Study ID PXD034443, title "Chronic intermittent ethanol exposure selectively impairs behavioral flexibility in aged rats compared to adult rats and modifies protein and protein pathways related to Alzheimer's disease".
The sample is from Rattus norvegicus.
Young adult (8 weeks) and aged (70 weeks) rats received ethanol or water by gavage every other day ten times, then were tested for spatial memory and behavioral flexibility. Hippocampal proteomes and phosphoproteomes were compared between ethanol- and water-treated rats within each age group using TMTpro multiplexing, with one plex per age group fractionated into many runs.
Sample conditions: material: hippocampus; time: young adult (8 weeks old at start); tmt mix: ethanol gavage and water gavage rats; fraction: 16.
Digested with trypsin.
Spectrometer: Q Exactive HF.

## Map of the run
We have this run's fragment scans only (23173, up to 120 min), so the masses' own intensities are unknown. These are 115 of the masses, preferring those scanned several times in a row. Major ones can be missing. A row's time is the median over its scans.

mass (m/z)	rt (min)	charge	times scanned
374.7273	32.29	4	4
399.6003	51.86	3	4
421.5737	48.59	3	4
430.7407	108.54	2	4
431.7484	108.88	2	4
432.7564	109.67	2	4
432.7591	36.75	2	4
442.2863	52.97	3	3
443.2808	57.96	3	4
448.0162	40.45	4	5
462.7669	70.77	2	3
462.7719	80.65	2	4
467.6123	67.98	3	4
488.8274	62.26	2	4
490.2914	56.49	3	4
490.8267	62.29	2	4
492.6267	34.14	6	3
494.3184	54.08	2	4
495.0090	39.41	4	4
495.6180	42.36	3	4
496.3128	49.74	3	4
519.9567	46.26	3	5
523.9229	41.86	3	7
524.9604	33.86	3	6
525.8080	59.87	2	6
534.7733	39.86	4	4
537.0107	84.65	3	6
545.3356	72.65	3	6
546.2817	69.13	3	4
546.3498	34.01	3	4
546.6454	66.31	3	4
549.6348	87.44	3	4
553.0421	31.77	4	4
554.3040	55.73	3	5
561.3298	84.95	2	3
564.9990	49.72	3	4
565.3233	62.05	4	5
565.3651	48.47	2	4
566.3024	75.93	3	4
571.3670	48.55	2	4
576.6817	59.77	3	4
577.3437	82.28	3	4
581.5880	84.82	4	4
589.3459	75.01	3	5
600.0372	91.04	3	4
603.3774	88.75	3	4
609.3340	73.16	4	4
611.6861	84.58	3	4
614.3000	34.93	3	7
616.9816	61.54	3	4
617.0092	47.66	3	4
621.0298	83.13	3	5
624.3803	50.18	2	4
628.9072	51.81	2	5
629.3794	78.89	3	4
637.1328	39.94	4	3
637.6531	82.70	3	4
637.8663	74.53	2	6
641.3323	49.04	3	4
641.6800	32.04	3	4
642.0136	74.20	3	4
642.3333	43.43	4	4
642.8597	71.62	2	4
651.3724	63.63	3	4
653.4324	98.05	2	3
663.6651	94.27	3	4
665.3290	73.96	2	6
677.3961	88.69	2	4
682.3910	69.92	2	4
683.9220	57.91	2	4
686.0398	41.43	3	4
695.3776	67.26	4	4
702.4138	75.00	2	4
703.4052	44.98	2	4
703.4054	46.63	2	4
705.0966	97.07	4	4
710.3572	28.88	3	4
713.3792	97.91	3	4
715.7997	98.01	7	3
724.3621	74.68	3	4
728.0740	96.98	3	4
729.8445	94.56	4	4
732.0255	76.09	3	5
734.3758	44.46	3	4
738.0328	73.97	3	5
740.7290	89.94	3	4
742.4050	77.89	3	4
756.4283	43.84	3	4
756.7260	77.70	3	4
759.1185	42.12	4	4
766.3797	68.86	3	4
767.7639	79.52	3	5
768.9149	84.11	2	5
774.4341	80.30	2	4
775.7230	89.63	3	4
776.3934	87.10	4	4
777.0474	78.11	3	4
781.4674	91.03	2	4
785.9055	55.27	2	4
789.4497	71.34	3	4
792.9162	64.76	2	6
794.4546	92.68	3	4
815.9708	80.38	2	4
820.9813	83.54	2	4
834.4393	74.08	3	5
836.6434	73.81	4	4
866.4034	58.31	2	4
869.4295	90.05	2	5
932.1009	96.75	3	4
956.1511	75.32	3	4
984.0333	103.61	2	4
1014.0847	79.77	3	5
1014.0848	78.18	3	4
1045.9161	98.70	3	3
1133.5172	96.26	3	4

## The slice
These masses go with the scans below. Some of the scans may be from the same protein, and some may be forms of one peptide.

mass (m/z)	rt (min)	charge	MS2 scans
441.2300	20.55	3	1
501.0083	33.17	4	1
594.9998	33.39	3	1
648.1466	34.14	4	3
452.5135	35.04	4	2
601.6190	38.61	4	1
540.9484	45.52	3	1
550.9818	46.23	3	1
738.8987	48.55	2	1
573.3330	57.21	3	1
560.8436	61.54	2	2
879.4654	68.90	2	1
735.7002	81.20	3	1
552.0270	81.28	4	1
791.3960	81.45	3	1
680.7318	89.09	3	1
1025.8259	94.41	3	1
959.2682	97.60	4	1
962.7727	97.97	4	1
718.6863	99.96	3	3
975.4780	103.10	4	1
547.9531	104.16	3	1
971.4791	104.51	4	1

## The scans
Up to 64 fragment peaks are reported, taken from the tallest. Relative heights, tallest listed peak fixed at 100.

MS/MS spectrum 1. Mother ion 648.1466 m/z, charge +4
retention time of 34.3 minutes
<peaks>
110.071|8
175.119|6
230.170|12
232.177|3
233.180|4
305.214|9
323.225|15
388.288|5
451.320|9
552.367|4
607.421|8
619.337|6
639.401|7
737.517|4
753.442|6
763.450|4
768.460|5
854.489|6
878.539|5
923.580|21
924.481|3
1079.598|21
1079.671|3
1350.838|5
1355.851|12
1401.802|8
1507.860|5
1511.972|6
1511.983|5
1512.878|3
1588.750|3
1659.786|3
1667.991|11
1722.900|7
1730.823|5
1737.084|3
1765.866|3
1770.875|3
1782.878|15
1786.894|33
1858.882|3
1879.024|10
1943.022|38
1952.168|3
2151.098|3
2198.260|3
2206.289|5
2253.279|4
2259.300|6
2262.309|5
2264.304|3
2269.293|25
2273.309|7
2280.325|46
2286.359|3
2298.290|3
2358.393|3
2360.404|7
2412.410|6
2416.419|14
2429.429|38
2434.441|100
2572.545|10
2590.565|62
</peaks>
Fragment matches: no ion series assigned
Putative peptide: unassigned

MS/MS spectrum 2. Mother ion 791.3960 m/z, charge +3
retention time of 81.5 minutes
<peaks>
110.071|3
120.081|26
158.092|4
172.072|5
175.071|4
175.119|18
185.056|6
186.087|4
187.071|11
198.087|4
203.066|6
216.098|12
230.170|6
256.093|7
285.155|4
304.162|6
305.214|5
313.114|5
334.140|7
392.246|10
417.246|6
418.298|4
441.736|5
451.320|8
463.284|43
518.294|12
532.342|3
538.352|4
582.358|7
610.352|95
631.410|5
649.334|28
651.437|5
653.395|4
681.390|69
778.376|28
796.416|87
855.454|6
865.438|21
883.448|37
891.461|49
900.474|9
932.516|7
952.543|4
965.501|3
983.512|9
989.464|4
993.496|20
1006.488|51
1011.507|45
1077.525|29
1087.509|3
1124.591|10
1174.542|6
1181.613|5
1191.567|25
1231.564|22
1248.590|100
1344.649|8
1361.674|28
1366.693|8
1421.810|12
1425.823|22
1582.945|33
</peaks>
Fragment matches: 175.119 y1 +R, 304.162 y2 +E, 417.246 y3 +L, 518.294 y4 +T, 649.334 y5 +M, 778.376 y6 +E, 891.461 y7 +L, 1006.488 y8 +D, 1077.525 y9 +A, 1191.567 y10 +N, 1248.590 y11 +G, 1361.674 y12 +L, 392.246 b1 +(tmtpro)-S, 463.284 b2 +A, 610.352 b3 +F, 681.390 b4 +A, 796.416 b5 +D, 883.448 b6 +S, 1011.507 b7 +Q, 1124.591 b8 +L, 1181.613 b9 +G, 1366.693 b11 +NA, 158.092 y1-NH3, 989.464 y8-NH3, 1174.542 y10-NH3, 1231.564 y11-NH3, 1344.649 y12-NH3, 865.438 b6-H2O, 993.496 b7-H2O, 582.358 a3, 653.395 a4, 855.454 a6, 983.512 a7, 172.072 GN internal, 175.071 DS-CO internal, 185.056 DS-H2O internal, 186.087 NA internal, 187.071 AD internal, 198.087 SQ-H2O internal, 203.066 DS internal, 216.098 SQ internal, 285.155 LGN internal, 334.140 FAD internal, 120.081 imm F, 305.214 whole tag
Putative peptide: (tmtpro)-SAFADSQLGNADLEMTLER
P(correct): 99%
Lower-ranked matches: nothing close
Protein: Isoform 2 of Plakophilin-2 (Pkp2, F1M7L9-2)

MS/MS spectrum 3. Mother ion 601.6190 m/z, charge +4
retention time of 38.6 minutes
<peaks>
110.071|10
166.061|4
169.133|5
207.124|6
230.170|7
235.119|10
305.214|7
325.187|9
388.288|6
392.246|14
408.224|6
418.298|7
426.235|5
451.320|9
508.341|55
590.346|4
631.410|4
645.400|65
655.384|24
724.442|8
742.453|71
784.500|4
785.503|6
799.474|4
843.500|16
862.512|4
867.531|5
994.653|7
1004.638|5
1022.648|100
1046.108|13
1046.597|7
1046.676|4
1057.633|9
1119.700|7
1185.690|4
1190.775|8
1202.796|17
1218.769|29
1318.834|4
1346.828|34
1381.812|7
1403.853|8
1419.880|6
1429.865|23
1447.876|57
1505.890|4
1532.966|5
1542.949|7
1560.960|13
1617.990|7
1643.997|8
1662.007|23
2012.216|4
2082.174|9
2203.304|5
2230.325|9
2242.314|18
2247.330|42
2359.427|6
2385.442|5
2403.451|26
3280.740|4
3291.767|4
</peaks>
Fragment matches: 451.320 y1 +K(tmtpro), 508.341 y2 +G, 645.400 y3 +H, 742.453 y4 +P, 843.500 y5 +T, 1057.633 y7 +TI, 1185.690 y8 +Q, 1381.812 y10 +PV, 2012.216 y13 +PTK(tmtpro), 392.246 b1 +(tmtpro)-S, 590.346 b3 +PT, 1022.648 b4 +K(tmtpro), 1119.700 b5 +P, 1218.769 b6 +V, 1346.828 b7 +Q, 1447.876 b8 +T, 724.442 b8++, 1560.960 b9 +I, 1662.007 b10 +T, 1004.638 b4-H2O, 1429.865 b8-H2O, 1542.949 b9-H2O, 1643.997 b10-H2O, 994.653 a4, 1190.775 a6, 1318.834 a7, 1419.880 a8, 1532.966 a9, 2403.451 precursor, 207.124 PH-CO internal, 235.119 PH internal, 325.187 PVQ internal, 426.235 PVQT internal, 631.410 PTK(tmtpro) internal, 110.071 imm H, 305.214 whole tag
Putative peptide: (tmtpro)-SPTK(tmtpro)PVQTITPHGK(tmtpro)
P(correct): 99%
Lower-ranked matches: nothing close
Protein: Syntaxin-binding protein 5 (Stxbp5, Q9WU70)

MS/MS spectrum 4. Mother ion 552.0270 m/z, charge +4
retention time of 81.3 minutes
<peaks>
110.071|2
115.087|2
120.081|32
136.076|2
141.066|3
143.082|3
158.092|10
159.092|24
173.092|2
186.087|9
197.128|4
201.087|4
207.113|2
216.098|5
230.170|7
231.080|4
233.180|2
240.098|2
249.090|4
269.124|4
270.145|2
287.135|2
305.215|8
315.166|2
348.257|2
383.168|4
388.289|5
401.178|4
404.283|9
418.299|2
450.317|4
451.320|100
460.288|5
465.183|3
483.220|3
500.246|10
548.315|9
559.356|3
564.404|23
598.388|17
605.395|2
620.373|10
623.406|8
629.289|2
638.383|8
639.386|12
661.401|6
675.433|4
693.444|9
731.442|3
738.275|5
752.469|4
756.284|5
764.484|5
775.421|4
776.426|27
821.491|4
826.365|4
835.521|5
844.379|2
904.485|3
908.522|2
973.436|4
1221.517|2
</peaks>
Fragment matches: 451.320 y1 +K(tmtpro), 564.404 y2 +I, 693.444 y3 +E, 764.484 y4 +A, 835.521 y5 +A, 186.087 b2 +NA, 287.135 b3 +T, 401.178 b4 +N, 500.246 b5 +V, 629.289 b6 +E, 844.379 b8 +QS, 675.433 y3-H2O, 269.124 b3-H2O, 383.168 b4-H2O, 483.220 b5-NH3, 826.365 b8-H2O, 973.436 b9-H2O, 1221.517 b11-H2O, 158.092 a2, 115.087 AA-CO internal, 143.082 AA internal, 173.092 AT internal, 201.087 AE internal, 216.098 TN internal, 231.080 M(ox)T-H2O internal, 249.090 M(ox)T internal, 315.166 TNV internal, 120.081 imm F, 305.215 whole tag
Putative peptide: NATNVEQSFM(ox)TMAAEIK(tmtpro)
P(correct): 65%
Lower-ranked matches: NATNVEQSFMTM(ox)AAEIK(tmtpro) [30%]
Positional isomers that this scan does not fully resolve.
Protein: Ras-related protein Rab-1A (Rab1A, Q6NYB7)

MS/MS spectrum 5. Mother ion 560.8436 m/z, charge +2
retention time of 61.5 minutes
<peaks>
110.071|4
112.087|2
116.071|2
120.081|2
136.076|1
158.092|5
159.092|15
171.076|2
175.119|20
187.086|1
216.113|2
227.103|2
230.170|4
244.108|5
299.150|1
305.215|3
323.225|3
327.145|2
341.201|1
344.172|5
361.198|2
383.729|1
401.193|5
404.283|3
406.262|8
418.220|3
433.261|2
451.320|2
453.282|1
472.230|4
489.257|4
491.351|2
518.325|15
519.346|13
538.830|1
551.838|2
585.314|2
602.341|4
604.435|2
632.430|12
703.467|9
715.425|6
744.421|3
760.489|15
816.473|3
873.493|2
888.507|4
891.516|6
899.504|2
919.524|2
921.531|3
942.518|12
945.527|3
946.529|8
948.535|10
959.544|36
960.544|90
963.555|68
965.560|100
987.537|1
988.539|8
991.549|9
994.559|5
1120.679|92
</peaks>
Fragment matches: 175.119 y1 +R, 361.198 y2 +W, 418.220 y3 +G, 489.257 y4 +A, 602.341 y5 +I, 715.425 y6 +I, 406.262 b1 +(tmtpro)-T, 519.346 b2 +I, 632.430 b3 +I, 703.467 b4 +A, 760.489 b5 +G, 158.092 y1-NH3, 344.172 y2-NH3, 401.193 y3-NH3, 472.230 y4-NH3, 585.314 y5-NH3, 491.351 a2, 604.435 a3, 551.838 precursor-H2O++, 1120.679 precursor, 112.087 imm R-NH3, 159.092 imm W, 305.215 whole tag
Putative peptide: (tmtpro)-TIIAGWR
P(correct): 99%
Lower-ranked matches: nothing close
Protein: T-complex protein 1 subunit beta (Cct2, Q5XIM9)

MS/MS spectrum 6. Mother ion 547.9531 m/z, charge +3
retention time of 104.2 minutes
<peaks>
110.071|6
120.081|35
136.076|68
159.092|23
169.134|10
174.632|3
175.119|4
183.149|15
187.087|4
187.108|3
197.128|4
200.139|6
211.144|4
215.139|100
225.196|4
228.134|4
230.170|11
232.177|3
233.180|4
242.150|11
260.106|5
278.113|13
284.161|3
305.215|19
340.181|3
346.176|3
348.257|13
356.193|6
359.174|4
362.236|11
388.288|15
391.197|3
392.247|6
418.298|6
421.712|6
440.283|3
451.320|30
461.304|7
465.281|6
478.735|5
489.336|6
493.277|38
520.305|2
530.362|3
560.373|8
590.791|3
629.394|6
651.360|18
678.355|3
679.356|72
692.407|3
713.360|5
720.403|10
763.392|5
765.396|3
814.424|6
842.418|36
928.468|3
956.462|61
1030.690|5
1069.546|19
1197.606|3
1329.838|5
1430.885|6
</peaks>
Fragment matches: 215.139 y2 +PV, 362.236 b1 +(tmtpro)-G, 493.277 b2 +M, 679.356 b3 +W, 842.418 b4 +Y, 956.462 b5 +N, 1069.546 b6 +L, 1197.606 b7 +Q, 197.128 y2-H2O, 465.281 a2, 651.360 a3, 814.424 a4, 928.468 a5, 200.139 NL-CO internal, 228.134 NL internal, 242.150 LQ internal, 260.106 QM internal, 278.113 YN internal, 356.193 NLQ internal, 359.174 QMV internal, 391.197 YNL internal, 136.076 imm Y, 159.092 imm W, 305.215 whole tag
Putative peptide: (tmtpro)-GMWYNLQMVPV
P(correct): 99%
Lower-ranked matches: nothing close
Protein: Lysosomal alpha-glucosidase (Gaa, Q6P7A9)

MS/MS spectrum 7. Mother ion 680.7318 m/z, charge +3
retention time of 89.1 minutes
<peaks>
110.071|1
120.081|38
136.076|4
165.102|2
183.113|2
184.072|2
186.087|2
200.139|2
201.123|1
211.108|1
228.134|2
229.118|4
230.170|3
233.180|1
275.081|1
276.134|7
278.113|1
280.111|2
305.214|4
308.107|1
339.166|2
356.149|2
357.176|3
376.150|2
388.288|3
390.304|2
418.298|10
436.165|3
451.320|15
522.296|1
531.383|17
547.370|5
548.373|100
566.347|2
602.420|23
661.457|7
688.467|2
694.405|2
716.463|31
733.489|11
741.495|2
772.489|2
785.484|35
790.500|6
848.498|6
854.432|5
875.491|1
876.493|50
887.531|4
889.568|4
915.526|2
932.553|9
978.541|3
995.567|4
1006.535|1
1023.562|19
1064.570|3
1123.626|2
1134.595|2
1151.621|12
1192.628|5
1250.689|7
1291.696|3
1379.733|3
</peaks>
Fragment matches: 451.320 y1 +K(tmtpro), 548.373 y2 +P, 661.457 y3 +I, 790.500 y4 +E, 889.568 y5 +V, 418.298 b1 +(tmtpro)-L, 531.383 b2 +L, 602.420 b3 +A, 716.463 b4 +N, 876.493 b5 +C(cam), 1023.562 b6 +F, 1151.621 b7 +Q, 1250.689 b8 +V, 1379.733 b9 +E, 772.489 y4-H2O, 1006.535 b6-NH3, 1134.595 b7-NH3, 390.304 a1, 688.467 a4, 848.498 a5, 995.567 a6, 1123.626 a7, 186.087 AN internal, 200.139 QV-CO internal, 201.123 VE-CO internal, 211.108 VE-H2O internal, 228.134 QV internal, 229.118 VE internal, 275.081 NC(cam) internal, 276.134 FQ internal, 280.111 C(cam)F-CO internal, 308.107 C(cam)F internal, 339.166 QVE-H2O internal, 357.176 QVE internal, 436.165 C(cam)FQ internal, 120.081 imm F, 305.214 whole tag
Putative peptide: (tmtpro)-LLANC(cam)FQVEIPK(tmtpro)
P(correct): 99%
Lower-ranked matches: nothing close
Protein: Protein argonaute-3 (Ago3, F1LUS2)

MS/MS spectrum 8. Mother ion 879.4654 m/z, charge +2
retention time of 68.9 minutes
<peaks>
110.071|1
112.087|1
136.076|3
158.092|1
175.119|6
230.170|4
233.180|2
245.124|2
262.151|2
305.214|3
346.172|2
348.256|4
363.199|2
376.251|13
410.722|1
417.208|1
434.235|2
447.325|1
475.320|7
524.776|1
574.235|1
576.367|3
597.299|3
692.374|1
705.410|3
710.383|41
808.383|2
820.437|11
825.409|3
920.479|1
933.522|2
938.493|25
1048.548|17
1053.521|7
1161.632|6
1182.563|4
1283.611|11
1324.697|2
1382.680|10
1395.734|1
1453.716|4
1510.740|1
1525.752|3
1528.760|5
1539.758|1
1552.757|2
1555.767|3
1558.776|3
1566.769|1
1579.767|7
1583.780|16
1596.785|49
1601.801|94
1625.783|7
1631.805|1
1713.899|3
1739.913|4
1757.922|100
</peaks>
Fragment matches: 175.119 y1 +R, 262.151 y2 +S, 363.199 y3 +T, 434.235 y4 +A, 597.299 y5 +Y, 710.383 y6 +L, 825.409 y7 +D, 938.493 y8 +L, 1053.521 y9 +D, 1182.563 y10 +E, 1283.611 y11 +T, 1382.680 y12 +V, 376.251 b1 +(tmtpro)-A, 475.320 b2 +V, 576.367 b3 +T, 705.410 b4 +E, 820.437 b5 +D, 933.522 b6 +L, 1048.548 b7 +D, 1161.632 b8 +L, 1324.697 b9 +Y, 1395.734 b10 +A, 158.092 y1-NH3, 245.124 y2-NH3, 346.172 y3-NH3, 417.208 y4-NH3, 692.374 y6-H2O, 808.383 y7-NH3, 920.479 y8-H2O, 348.256 a1, 447.325 a2, 1757.922 precursor, 112.087 imm R-NH3, 136.076 imm Y, 305.214 whole tag
Putative peptide: (tmtpro)-AVTEDLDLYATSR
P(correct): 99%
Lower-ranked matches: nothing close
Protein: Calcium uptake protein 3, mitochondrial (Micu3, A0A8I6A2H6)

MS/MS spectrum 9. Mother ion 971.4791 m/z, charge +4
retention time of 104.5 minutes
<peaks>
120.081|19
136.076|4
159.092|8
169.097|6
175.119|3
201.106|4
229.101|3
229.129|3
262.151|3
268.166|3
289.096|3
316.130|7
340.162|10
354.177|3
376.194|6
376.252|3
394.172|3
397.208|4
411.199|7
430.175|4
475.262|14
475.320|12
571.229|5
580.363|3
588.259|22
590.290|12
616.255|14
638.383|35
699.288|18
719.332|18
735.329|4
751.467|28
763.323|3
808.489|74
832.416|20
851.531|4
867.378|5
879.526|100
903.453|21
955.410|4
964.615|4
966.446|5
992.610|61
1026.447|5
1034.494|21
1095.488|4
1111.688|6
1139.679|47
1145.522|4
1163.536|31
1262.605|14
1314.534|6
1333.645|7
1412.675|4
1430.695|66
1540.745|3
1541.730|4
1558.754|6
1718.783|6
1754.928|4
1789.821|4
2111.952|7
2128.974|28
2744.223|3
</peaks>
Fragment matches: 175.119 y1 +R, 262.151 y2 +S, 376.194 y3 +N, 475.262 y4 +V, 590.290 y5 +D, 719.332 y6 +E, 832.416 y7 +L, 903.453 y8 +A, 1034.494 y9 +M, 1163.536 y10 +E, 1262.605 y11 +V, 1333.645 y12 +A, 1430.695 y13 +P, 1558.754 y14 +Q, 1718.783 y15 +C(cam), 1789.821 y16 +A, 2128.974 y20, 2744.223 y26, 376.252 b1 +(tmtpro)-A, 475.320 b2 +V, 638.383 b3 +Y, 751.467 b4 +I, 808.489 b5 +G, 879.526 b6 +A, 992.610 b7 +L, 1139.679 b8 +F, 1754.928 b14, 229.129 y4-H2O++, 1145.522 y10-H2O, 1412.675 y13-H2O, 1540.745 y14-H2O, 1541.730 y14-NH3, 2111.952 y20-NH3, 851.531 a6, 964.615 a7, 1111.688 a8, 169.097 PA internal, 201.106 PM-CO internal, 229.101 PM internal, 268.166 PAV internal, 289.096 C(cam)Q internal, 316.130 PMS internal, 340.162 PGGQ internal, 397.208 PAVE internal, 411.199 PGGQA internal, 430.175 PMSGG internal, 571.229 PGGQAC(cam) internal, 616.255 PMSGGW internal, 120.081 imm F, 136.076 imm Y, 159.092 imm W
Putative peptide: (tmtpro)-AVYIGALFPMSGGWPGGQAC(cam)QPAVEMALEDVNSR
P(correct): 99%
Lower-ranked matches: nothing close
Protein: Gamma-aminobutyric acid type B receptor subunit 1 (Gabbr1, Q9Z0U4)

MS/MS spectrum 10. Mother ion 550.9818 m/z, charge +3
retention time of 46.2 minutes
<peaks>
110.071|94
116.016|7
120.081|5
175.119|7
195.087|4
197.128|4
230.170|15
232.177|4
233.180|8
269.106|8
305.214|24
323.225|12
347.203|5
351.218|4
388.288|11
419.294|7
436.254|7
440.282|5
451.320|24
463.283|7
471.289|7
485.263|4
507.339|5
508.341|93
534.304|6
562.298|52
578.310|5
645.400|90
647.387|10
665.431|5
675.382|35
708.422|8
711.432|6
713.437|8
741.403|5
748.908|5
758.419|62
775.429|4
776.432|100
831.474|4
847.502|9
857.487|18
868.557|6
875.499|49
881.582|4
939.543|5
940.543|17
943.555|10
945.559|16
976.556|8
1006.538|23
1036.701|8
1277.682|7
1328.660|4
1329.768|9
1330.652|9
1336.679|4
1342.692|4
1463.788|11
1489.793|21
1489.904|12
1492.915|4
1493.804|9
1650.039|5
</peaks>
Fragment matches: 451.320 y1 +K(tmtpro), 508.341 y2 +G, 645.400 y3 +H, 976.556 y6 +TVM, 562.298 b2 +(tmtpro)-PC(cam), 675.382 b3 +L, 776.432 b4 +T, 875.499 b5 +V, 1006.538 b6 +M, 758.419 b4-H2O, 857.487 b5-H2O, 534.304 a2, 647.387 a3, 847.502 a5, 195.087 HG internal, 269.106 MH internal, 110.071 imm H, 305.214 whole tag
Putative peptide: (tmtpro)-PC(cam)LTVMHGK(tmtpro)
P(correct): 99%
Lower-ranked matches: nothing close
Protein: Syntaxin-binding protein 5 (Stxbp5, Q9WU70)

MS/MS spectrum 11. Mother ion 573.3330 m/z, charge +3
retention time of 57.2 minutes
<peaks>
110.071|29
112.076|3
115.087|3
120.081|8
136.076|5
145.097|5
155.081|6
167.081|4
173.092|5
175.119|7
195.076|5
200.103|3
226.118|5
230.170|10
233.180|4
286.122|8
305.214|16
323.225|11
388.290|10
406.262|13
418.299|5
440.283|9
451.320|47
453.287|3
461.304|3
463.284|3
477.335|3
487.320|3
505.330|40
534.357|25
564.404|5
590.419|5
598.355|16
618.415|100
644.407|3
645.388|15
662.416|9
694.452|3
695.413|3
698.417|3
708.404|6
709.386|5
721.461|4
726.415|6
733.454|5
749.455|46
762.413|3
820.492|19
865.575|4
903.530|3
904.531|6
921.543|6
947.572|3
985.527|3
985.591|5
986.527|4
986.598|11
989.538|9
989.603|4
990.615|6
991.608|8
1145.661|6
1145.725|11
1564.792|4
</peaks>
Fragment matches: 451.320 y1 +K(tmtpro), 598.355 y2 +M(ox), 726.415 y3 +Q, 406.262 b1 +(tmtpro)-T, 505.330 b2 +V, 618.415 b3 +L, 749.455 b4 +M, 820.492 b5 +A, 921.543 b6 +T, 534.357 y2-CH4SO, 662.416 y3-CH4SO, 708.404 y3-H2O, 709.386 y3-NH3, 733.454 y4-CH4SO, 487.320 b2-H2O, 903.530 b6-H2O, 477.335 a2, 590.419 a3, 721.461 a4, 145.097 AT-CO internal, 155.081 AT-H2O internal, 173.092 AT internal, 200.103 AQ internal, 305.214 whole tag
Putative peptide: (tmtpro)-TVLMATAQM(ox)K(tmtpro)
P(correct): 99%
Lower-ranked matches: nothing close
Protein: Dedicator of cytokinesis 10 (Dock10, A0ABK0KZN9)

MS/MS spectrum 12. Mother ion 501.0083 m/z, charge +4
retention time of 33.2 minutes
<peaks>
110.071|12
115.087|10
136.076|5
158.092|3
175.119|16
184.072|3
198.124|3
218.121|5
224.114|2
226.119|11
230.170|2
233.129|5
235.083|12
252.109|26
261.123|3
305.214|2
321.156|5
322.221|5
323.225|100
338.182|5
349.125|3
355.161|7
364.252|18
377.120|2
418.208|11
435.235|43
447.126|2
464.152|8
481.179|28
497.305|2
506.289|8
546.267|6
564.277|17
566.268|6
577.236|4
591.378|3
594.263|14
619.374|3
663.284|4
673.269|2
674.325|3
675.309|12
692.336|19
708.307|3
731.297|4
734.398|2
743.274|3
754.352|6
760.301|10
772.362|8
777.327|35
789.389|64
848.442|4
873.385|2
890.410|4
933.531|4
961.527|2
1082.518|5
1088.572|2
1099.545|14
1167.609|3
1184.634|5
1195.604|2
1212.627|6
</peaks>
Fragment matches: 175.119 y1 +R, 338.182 y2 +Y, 435.235 y3 +P, 218.121 y3++, 564.277 y4 +E, 692.336 y5 +Q, 789.389 y6 +P, 1099.545 b7, 1212.627 b8 +L, 158.092 y1-NH3, 321.156 y2-NH3, 418.208 y3-NH3, 546.267 y4-H2O, 674.325 y5-H2O, 675.309 y5-NH3, 772.362 y6-NH3, 1082.518 b7-NH3, 1195.604 b8-NH3, 1184.634 a8, 198.124 PQ-CO internal, 224.114 HN-CO internal, 226.119 PQ internal, 233.129 PY-CO internal, 252.109 HN internal, 261.123 PY internal, 355.161 PQE internal, 110.071 imm H, 136.076 imm Y, 305.214 whole tag
Putative peptide: (tmtpro)-NHNDLNSLPQEPYR
P(correct): 99%
Lower-ranked matches: nothing close
Protein: Lysosomal alpha-glucosidase (Gaa, Q6P7A9)

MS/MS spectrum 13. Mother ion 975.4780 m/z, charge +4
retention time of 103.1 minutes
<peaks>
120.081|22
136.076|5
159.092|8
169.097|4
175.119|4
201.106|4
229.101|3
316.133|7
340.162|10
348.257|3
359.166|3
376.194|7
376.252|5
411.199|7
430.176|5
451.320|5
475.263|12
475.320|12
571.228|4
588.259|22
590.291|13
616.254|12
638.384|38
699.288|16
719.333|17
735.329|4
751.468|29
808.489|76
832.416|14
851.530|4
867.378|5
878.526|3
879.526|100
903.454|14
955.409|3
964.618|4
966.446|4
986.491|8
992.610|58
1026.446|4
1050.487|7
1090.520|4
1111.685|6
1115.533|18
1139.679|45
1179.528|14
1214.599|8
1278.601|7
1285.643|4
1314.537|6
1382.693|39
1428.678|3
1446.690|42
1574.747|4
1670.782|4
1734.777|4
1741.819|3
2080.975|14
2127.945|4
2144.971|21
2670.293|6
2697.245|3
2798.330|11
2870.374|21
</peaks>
Relative to scan 9, the neutral mass is about 16.00 Da heavier. Recurring here: that scan's b8, y1, y3, y4, y5, y6, y7 and y8. Shifted by that mass: scan 9's y9 to 1050.487, y10 to 1179.528, y11 to 1278.601, y13 to 1446.690, y14 to 1574.747.
Fragment matches: 175.119 y1 +R, 376.194 y3 +NS, 475.263 y4 +V, 590.291 y5 +D, 719.333 y6 +E, 832.416 y7 +L, 903.454 y8 +A, 1050.487 y9 +M(ox), 1179.528 y10 +E, 1278.601 y11 +V, 1446.690 y13 +PA, 1574.747 y14 +Q, 1734.777 y15 +C(cam), 2144.971 y20, 376.252 b1 +(tmtpro)-A, 475.320 b2 +V, 638.384 b3 +Y, 751.468 b4 +I, 808.489 b5 +G, 879.526 b6 +A, 992.610 b7 +L, 1139.679 b8 +F, 359.166 y3-NH3, 986.491 y9-CH4SO, 1115.533 y10-CH4SO, 1214.599 y11-CH4SO, 1285.643 y12-CH4SO, 1382.693 y13-CH4SO, 1428.678 y13-H2O, 1670.782 y15-CH4SO, 1741.819 y16-CH4SO, 2080.975 y20-CH4SO, 2127.945 y20-NH3, 348.257 a1, 851.530 a6, 964.618 a7, 1111.685 a8, 169.097 PA internal, 201.106 PM-CO internal, 229.101 PM internal, 316.133 PMS internal, 340.162 PGGQ internal, 411.199 PGGQA internal, 430.176 PMSGG internal, 571.228 PGGQAC(cam) internal, 616.254 PMSGGW internal, 120.081 imm F, 136.076 imm Y, 159.092 imm W
Putative peptide: (tmtpro)-AVYIGALFPMSGGWPGGQAC(cam)QPAVEM(ox)ALEDVNSR
P(correct): 99%
Lower-ranked matches: nothing close
Protein: Gamma-aminobutyric acid type B receptor subunit 1 (Gabbr1, Q9Z0U4)

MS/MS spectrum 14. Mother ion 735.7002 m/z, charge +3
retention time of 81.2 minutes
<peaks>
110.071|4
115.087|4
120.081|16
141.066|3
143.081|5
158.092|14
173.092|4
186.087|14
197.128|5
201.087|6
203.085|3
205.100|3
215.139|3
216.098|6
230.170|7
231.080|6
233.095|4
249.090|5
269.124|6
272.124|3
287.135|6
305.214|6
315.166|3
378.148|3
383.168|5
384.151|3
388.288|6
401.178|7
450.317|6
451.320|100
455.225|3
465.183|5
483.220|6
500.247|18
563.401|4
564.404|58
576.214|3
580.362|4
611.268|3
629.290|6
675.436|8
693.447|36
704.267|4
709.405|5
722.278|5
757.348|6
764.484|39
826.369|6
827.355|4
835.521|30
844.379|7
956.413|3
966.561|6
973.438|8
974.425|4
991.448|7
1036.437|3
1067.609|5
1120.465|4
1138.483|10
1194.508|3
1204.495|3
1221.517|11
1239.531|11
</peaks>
Fragment matches: 451.320 y1 +K(tmtpro), 564.404 y2 +I, 693.447 y3 +E, 764.484 y4 +A, 835.521 y5 +A, 966.561 y6 +M, 1067.609 y7 +T, 186.087 b2 +NA, 287.135 b3 +T, 401.178 b4 +N, 500.247 b5 +V, 629.290 b6 +E, 757.348 b7 +Q, 844.379 b8 +S, 991.448 b9 +F, 1138.483 b10 +M(ox), 1239.531 b11 +T, 675.436 y3-H2O, 269.124 b3-H2O, 383.168 b4-H2O, 384.151 b4-NH3, 483.220 b5-NH3, 826.369 b8-H2O, 827.355 b8-NH3, 973.438 b9-H2O, 974.425 b9-NH3, 1120.465 b10-H2O, 1221.517 b11-H2O, 158.092 a2, 115.087 AA-CO internal, 143.081 AA internal, 173.092 AT internal, 201.087 AE internal, 203.085 MA internal, 205.100 TM-CO internal, 216.098 TN internal, 231.080 M(ox)T-H2O internal, 233.095 TM internal, 249.090 M(ox)T internal, 272.124 AAE internal, 315.166 TNV internal, 120.081 imm F, 305.214 whole tag
Putative peptide: NATNVEQSFM(ox)TMAAEIK(tmtpro)
P(correct): 99%
Lower-ranked matches: nothing close
Protein: Ras-related protein Rab-1A (Rab1A, Q6NYB7)

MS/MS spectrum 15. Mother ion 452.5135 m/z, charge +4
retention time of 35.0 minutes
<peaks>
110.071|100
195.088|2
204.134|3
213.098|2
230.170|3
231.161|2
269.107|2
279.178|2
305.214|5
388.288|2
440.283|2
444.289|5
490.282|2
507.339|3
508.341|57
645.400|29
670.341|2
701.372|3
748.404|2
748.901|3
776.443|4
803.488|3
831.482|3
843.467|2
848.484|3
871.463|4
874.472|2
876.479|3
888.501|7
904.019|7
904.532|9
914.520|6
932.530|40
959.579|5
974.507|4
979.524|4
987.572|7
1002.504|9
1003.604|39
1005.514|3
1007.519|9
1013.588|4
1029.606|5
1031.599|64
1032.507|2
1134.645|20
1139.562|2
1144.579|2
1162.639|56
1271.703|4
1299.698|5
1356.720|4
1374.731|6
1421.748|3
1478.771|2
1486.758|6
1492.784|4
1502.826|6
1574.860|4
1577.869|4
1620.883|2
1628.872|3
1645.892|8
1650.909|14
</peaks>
Relative to scan 10, this peptide measures about 156.10 Da heavier. Recurring here: that scan's y2 and y3. Moved by the same mass: that scan's b3 to 831.482 (b4 here), b4 to 932.530 (b5 here), b5 to 1031.599 (b6 here), b6 to 1162.639 (b7 here).
Fragment matches: 508.341 y2 +GK(tmtpro), 645.400 y3 +H, 776.443 y4 +M, 231.161 b1++ +(tmtpro)-R, 831.482 b4 +PC(cam)L, 932.530 b5 +T, 1031.599 b6 +V, 1162.639 b7 +M, 1299.698 b8 +H, 1356.720 b9 +G, 701.372 b3-NH3, 914.520 b5-H2O, 1013.588 b6-H2O, 803.488 a4, 904.532 a5, 1003.604 a6, 1134.645 a7, 1271.703 a8, 904.019 precursor++, 195.088 HG internal, 269.107 MH internal, 110.071 imm H, 305.214 whole tag
Putative peptide: (tmtpro)-RPC(cam)LTVMHGK(tmtpro)
P(correct): 99%
Lower-ranked matches: nothing close
Protein: Syntaxin-binding protein 5 (Stxbp5, Q9WU70)

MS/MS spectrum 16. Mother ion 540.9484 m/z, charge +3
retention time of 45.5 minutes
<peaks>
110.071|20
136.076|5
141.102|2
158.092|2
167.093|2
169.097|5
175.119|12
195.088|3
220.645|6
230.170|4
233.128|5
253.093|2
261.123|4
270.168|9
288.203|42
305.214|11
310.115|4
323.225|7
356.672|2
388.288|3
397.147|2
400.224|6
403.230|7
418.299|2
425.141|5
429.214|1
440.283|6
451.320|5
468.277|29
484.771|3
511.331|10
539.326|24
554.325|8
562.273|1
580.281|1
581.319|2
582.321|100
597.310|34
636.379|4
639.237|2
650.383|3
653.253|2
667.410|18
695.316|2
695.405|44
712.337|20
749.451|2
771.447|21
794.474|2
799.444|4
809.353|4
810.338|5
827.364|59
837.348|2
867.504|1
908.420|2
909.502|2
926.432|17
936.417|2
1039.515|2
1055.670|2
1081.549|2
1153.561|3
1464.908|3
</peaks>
Fragment matches: 175.119 y1 +R, 288.203 y2 +L, 403.230 y3 +D, 597.310 y5 +GH, 712.337 y6 +D, 356.672 y6++, 827.364 y7 +D, 926.432 y8 +V, 1039.515 y9 +L, 1153.561 y10 +N, 468.277 b1 +(tmtpro)-Y, 582.321 b2 +N, 695.405 b3 +L, 794.474 b4 +V, 909.502 b5 +D, 1081.549 b7 +DG, 158.092 y1-NH3, 580.281 y5-NH3, 695.316 y6-NH3, 809.353 y7-H2O, 810.338 y7-NH3, 908.420 y8-H2O, 440.283 a1, 554.325 a2, 667.410 a3, 167.093 GH-CO internal, 195.088 GH internal, 253.093 HD internal, 310.115 DGH internal, 425.141 DDGH internal, 110.071 imm H, 136.076 imm Y, 305.214 whole tag
Putative peptide: (tmtpro)-YNLVDDGHDLR
P(correct): 99%
Lower-ranked matches: nothing close
Protein: Carboxyl-terminal PDZ ligand of neuronal nitric oxide synthase protein (Nos1ap, O54960)

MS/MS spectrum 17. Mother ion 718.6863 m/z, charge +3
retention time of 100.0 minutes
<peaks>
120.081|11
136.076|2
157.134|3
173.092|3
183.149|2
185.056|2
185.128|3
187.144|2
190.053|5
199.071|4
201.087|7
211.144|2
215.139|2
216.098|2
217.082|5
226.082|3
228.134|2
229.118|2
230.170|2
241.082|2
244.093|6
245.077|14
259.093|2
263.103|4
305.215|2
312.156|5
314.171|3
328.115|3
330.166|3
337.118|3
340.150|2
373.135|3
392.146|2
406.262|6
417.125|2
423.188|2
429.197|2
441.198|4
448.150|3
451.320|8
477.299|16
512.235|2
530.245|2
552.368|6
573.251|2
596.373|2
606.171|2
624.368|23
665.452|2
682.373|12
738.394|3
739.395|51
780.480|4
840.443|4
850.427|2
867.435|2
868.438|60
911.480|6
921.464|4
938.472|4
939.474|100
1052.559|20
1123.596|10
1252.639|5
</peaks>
Fragment matches: no ion series assigned
Putative peptide: no peptide assigned

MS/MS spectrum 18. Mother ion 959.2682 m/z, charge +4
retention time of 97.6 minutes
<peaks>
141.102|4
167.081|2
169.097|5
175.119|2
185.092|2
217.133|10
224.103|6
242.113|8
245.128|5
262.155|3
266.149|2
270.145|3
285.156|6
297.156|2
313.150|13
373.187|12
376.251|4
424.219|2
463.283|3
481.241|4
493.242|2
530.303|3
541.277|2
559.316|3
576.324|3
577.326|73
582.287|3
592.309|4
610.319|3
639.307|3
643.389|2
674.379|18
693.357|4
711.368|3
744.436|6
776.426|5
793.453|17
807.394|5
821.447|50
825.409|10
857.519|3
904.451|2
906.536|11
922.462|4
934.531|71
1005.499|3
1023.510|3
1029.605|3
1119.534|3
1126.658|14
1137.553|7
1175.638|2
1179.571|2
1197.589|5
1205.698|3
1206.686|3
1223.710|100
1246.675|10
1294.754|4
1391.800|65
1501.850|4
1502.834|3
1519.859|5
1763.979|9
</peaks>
Fragment matches: 175.119 y1 +R, 530.303 y4 +NQL, 643.389 y5 +L, 744.436 y6 +T, 857.519 y7 +L, 1029.605 y9 +AT, 1126.658 y10 +P, 1223.710 y11 +P, 1294.754 y12 +A, 1391.800 y13 +P, 1519.859 y14 +Q, 1763.979 y16 +PF, 376.251 b1 +(tmtpro)-A, 463.283 b2 +S, 577.326 b3 +N, 674.379 b4 +P, 821.447 b5 +F, 934.531 b6 +L, 1175.638 b9 +PSG, 1246.675 b10 +A, 1205.698 y11-H2O, 1206.686 y11-NH3, 1501.850 y14-H2O, 1502.834 y14-NH3, 559.316 b3-H2O, 793.453 a5, 906.536 a6, 141.102 AP-CO internal, 167.081 PS-H2O internal, 169.097 AP internal, 185.092 PS internal, 217.133 PF-CO internal, 224.103 PSG-H2O internal, 242.113 PSG internal, 245.128 PF internal, 266.149 PAP internal, 270.145 PAT internal, 297.156 QPA internal, 313.150 TNP internal, 373.187 PFQ internal, 424.219 PATGP internal, 481.241 PSGAPA internal, 541.277 PFQPA internal
Putative peptide: (tmtpro)-ASNPFLPSGAPATGPSVTNPFQPAPPATLTLNQLR
P(correct): 99%
Lower-ranked matches: nothing close
Protein: Epsin-1 (Epn1, O88339)

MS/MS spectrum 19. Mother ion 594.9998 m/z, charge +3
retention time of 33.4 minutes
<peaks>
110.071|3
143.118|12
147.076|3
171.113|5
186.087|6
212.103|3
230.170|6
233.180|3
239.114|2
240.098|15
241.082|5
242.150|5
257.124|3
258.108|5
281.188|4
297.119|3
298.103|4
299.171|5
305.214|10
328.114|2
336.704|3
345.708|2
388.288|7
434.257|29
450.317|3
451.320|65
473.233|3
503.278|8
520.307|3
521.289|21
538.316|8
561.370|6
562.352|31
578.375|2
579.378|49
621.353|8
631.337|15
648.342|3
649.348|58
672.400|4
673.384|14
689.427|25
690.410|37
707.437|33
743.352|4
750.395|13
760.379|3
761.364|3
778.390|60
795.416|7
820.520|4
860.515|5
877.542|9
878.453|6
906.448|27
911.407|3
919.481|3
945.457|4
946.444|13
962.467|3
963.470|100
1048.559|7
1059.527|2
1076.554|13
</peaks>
Fragment matches: 451.320 y1 +K(tmtpro), 579.378 y2 +Q, 707.437 y3 +Q, 820.520 y4 +L, 877.542 y5 +G, 434.257 b1 +(tmtpro)-E, 521.289 b2 +S, 649.348 b3 +Q, 778.390 b4 +E, 906.448 b5 +Q, 963.470 b6 +G, 1076.554 b7 +L, 561.370 y2-H2O, 562.352 y2-NH3, 689.427 y3-H2O, 690.410 y3-NH3, 345.708 y3-NH3++, 860.515 y5-NH3, 503.278 b2-H2O, 631.337 b3-H2O, 760.379 b4-H2O, 761.364 b4-NH3, 945.457 b6-H2O, 946.444 b6-NH3, 1059.527 b7-NH3, 621.353 a3, 750.395 a4, 878.453 a5, 1048.559 a7, 143.118 GL-CO internal, 171.113 GL internal, 186.087 QG internal, 240.098 QE-H2O internal, 242.150 LQ internal, 257.124 QQ internal, 258.108 QE internal, 299.171 QGL internal, 305.214 whole tag
Putative peptide: (tmtpro)-ESQEQGLQQK(tmtpro)
P(correct): 99%
Lower-ranked matches: nothing close
Protein: Huntingtin-interacting protein 1-related protein (Hip1r, Q99PW9)

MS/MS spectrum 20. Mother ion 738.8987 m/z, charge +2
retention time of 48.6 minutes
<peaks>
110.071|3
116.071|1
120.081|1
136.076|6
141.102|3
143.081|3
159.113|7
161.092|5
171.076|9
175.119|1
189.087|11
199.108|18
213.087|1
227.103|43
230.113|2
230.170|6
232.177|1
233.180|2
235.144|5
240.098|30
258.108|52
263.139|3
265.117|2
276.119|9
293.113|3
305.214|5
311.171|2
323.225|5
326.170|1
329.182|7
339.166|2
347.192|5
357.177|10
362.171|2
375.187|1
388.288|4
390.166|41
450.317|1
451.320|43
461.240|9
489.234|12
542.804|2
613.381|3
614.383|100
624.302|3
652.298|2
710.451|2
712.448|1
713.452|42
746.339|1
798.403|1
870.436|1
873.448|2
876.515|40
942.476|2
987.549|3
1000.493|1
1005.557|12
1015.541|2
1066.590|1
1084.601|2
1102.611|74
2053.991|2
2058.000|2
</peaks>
Fragment matches: 451.320 y1 +K(tmtpro), 614.383 y2 +Y, 713.452 y3 +V, 876.515 y4 +Y, 1005.557 y5 +E, 1102.611 y6 +P, 189.087 b2 +TS, 276.119 b3 +S, 375.187 b4 +V, 987.549 y5-H2O, 1084.601 y6-H2O, 542.804 y6-H2O++, 171.076 b2-H2O, 258.108 b3-H2O, 357.177 b4-H2O, 746.339 b7-H2O, 161.092 a2, 347.192 a4, 199.108 PE-CO internal, 227.103 PE internal, 235.144 YV-CO internal, 263.139 YV internal, 265.117 EY-CO internal, 293.113 EY internal, 326.170 VPE internal, 390.166 PEY internal, 489.234 VPEY internal, 652.298 PEYVY internal, 136.076 imm Y, 305.214 whole tag
Putative peptide: TSSVPEYVYK(tmtpro)
P(correct): 99%
Lower-ranked matches: nothing close
Protein: Isoform 2 of Plakophilin-2 (Pkp2, F1M7L9-2) (or a close relative)

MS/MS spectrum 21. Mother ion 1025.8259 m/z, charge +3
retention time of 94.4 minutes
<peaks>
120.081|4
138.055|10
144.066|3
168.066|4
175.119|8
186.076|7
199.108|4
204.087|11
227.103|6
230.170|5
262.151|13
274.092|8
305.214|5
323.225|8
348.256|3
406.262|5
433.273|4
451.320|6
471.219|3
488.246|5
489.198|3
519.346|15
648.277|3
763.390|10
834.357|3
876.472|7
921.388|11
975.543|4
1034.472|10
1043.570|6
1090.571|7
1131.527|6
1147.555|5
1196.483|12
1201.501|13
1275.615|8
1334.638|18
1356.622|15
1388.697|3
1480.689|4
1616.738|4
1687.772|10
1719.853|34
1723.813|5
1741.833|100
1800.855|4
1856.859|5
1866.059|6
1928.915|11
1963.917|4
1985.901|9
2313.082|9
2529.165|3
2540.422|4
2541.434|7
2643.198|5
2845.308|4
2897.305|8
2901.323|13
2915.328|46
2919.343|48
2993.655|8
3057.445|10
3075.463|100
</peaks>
Fragment matches: 175.119 y1 +R, 262.151 y2 +S, 488.246 y4 +PE, 648.277 y5 +C(cam), 834.357 y6 +W, 921.388 y7 +S, 1034.472 y8 +I, 1147.555 y9 +I, 1275.615 y10 +Q, 1388.697 y11 +I, 1719.853 y14 +PYA, 1856.859 y15 +D(na), 1985.901 y16 +E, 2313.082 y19 +IVD, 2529.165 y21 +TD, 2643.198 y22 +N, 433.273 b1 +(tmtpro)-Q, 763.390 b4 +NTD, 876.472 b5 +I, 975.543 b6 +V, 1090.571 b7 +D, 1356.622 b9 +ED(na), 1616.738 b11 +PY, 1687.772 b12 +A, 1800.855 b13 +I, 1928.915 b14 +Q, 471.219 y4-NH3, 3075.463 precursor, 305.214 whole tag
Putative peptide: (tmtpro)-QNTDIVDEDPYAIQIISWC(cam)PESR with a sodium ion in place of a proton (+21.982 Da) (unlocalised)
P(correct): 90%
Lower-ranked matches: nothing close
Protein: Syntaxin-binding protein 5 (Stxbp5, Q9WU70)

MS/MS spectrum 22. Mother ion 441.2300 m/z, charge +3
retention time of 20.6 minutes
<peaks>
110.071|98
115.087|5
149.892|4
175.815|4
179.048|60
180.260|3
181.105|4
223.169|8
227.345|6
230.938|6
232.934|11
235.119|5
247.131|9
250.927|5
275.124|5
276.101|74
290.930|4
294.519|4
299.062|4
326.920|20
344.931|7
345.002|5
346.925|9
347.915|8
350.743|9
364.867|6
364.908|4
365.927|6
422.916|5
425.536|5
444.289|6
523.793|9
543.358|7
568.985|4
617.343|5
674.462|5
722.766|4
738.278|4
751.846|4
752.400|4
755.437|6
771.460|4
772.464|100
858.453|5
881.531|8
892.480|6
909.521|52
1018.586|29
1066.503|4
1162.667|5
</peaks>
Fragment matches: 179.048 y1 +C(cam), 276.101 y2 +P, 772.464 b4, 909.521 b5 +H, 523.793 b6++ +H, 543.358 b2-NH3, 755.437 b4-NH3, 881.531 a5, 235.119 HP internal, 247.131 HH-CO internal, 275.124 HH internal, 110.071 imm H
Putative peptide: (tmtpro)-RVPDHHPC(cam)
P(correct): 98%
Lower-ranked matches: nothing close
Protein: T-complex protein 1 subunit beta (Cct2, Q5XIM9)

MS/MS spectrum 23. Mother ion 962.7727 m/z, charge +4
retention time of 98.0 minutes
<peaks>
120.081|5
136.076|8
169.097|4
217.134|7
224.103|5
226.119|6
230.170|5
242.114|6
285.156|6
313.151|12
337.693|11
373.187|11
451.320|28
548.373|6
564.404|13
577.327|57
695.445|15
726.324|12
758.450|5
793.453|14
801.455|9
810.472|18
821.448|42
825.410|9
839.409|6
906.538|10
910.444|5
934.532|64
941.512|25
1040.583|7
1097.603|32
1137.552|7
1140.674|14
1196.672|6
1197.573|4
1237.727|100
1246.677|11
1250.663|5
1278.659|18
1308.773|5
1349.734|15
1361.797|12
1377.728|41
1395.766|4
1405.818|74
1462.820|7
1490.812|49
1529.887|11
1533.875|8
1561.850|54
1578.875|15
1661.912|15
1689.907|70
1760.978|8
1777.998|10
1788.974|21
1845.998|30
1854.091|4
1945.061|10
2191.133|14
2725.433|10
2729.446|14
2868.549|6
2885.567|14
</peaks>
Fragment matches: 758.450 y6, 1140.674 y10, 1237.727 y11 +P, 1308.773 y12 +A, 1405.818 y13 +P, 1533.875 y14 +Q, 1777.998 y16 +PF, 577.327 b3 +(tmtpro)-ASN, 821.448 b5 +PF, 934.532 b6 +L, 1246.677 b10, 1760.978 y16-NH3, 793.453 a5, 906.538 a6, 224.103 PSG-H2O internal, 226.119 GAP internal, 242.114 PSG internal, 313.151 TNP internal, 373.187 PFQ internal, 120.081 imm F
Putative peptide: (tmtpro)-ASNPFLPSGAPATGPSVTNPFQPAPPATLTLNQLR(me)
P(correct): 35%
Lower-ranked matches: nothing close
Protein: Epsin-1 (Epn1, O88339), if the peptide is right

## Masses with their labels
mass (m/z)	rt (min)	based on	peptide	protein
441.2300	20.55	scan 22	(tmtpro)-RVPDHHPC(cam)	Cct2
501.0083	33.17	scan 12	(tmtpro)-NHNDLNSLPQEPYR	Gaa
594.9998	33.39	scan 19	(tmtpro)-ESQEQGLQQK(tmtpro)	Hip1r
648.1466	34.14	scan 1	no label	-
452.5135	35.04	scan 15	(tmtpro)-RPC(cam)LTVMHGK(tmtpro)	Stxbp5
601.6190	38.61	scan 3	(tmtpro)-SPTK(tmtpro)PVQTITPHGK(tmtpro)	Stxbp5
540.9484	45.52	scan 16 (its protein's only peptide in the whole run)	(tmtpro)-YNLVDDGHDLR	Nos1ap (rests on one peptide)
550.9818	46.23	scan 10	(tmtpro)-PC(cam)LTVMHGK(tmtpro)	Stxbp5
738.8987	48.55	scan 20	TSSVPEYVYK(tmtpro)	Pkp2 (or a close relative)
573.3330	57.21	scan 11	(tmtpro)-TVLMATAQM(ox)K(tmtpro)	Dock10
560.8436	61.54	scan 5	(tmtpro)-TIIAGWR	Cct2
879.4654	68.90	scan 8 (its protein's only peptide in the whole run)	(tmtpro)-AVTEDLDLYATSR	Micu3 (rests on one peptide)
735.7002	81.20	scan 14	NATNVEQSFM(ox)TMAAEIK(tmtpro)	Rab1A
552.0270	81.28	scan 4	NATNVEQSFM(ox)TMAAEIK(tmtpro) (site uncertain)	Rab1A
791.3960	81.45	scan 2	(tmtpro)-SAFADSQLGNADLEMTLER	Pkp2
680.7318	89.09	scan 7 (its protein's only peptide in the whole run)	(tmtpro)-LLANC(cam)FQVEIPK(tmtpro)	Ago3 (rests on one peptide)
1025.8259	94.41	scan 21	(tmtpro)-QNTDIVDEDPYAIQIISWC(cam)PESR, carrying a sodium ion in place of a proton (+21.982 Da) at an undetermined site	Stxbp5
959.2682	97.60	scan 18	(tmtpro)-ASNPFLPSGAPATGPSVTNPFQPAPPATLTLNQLR	Epn1
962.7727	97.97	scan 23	(tmtpro)-ASNPFLPSGAPATGPSVTNPFQPAPPATLTLNQLR(me) (only a guess)	Epn1, if the peptide is right
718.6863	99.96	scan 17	no label	-
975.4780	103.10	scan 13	(tmtpro)-AVYIGALFPMSGGWPGGQAC(cam)QPAVEM(ox)ALEDVNSR	Gabbr1
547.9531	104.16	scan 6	(tmtpro)-GMWYNLQMVPV	Gaa
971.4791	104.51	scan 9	(tmtpro)-AVYIGALFPMSGGWPGGQAC(cam)QPAVEMALEDVNSR	Gabbr1

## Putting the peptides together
- Scans 2 and 20: 2 peptides of Isoform 2 of Plakophilin-2 (Pkp2, F1M7L9-2). These scans cover residues 80-89 and 295-313 of its 795 residues. 1 of the peptides could also come from a close relative.
- Scans 3, 10, 15 and 21: 4 peptides of Syntaxin-binding protein 5 (Stxbp5, Q9WU70). These scans cover residues 269-282, 325-334 and 493-515 of its 1152 residues.
- Scans 5 and 22: 2 peptides of T-complex protein 1 subunit beta (Cct2, Q5XIM9). These scans cover residues 125-131 and 528-535 of its 535 residues.
- Scans 6 and 12: 2 peptides of Lysosomal alpha-glucosidase (Gaa, Q6P7A9). These scans cover residues 673-686 and 770-780 of its 953 residues.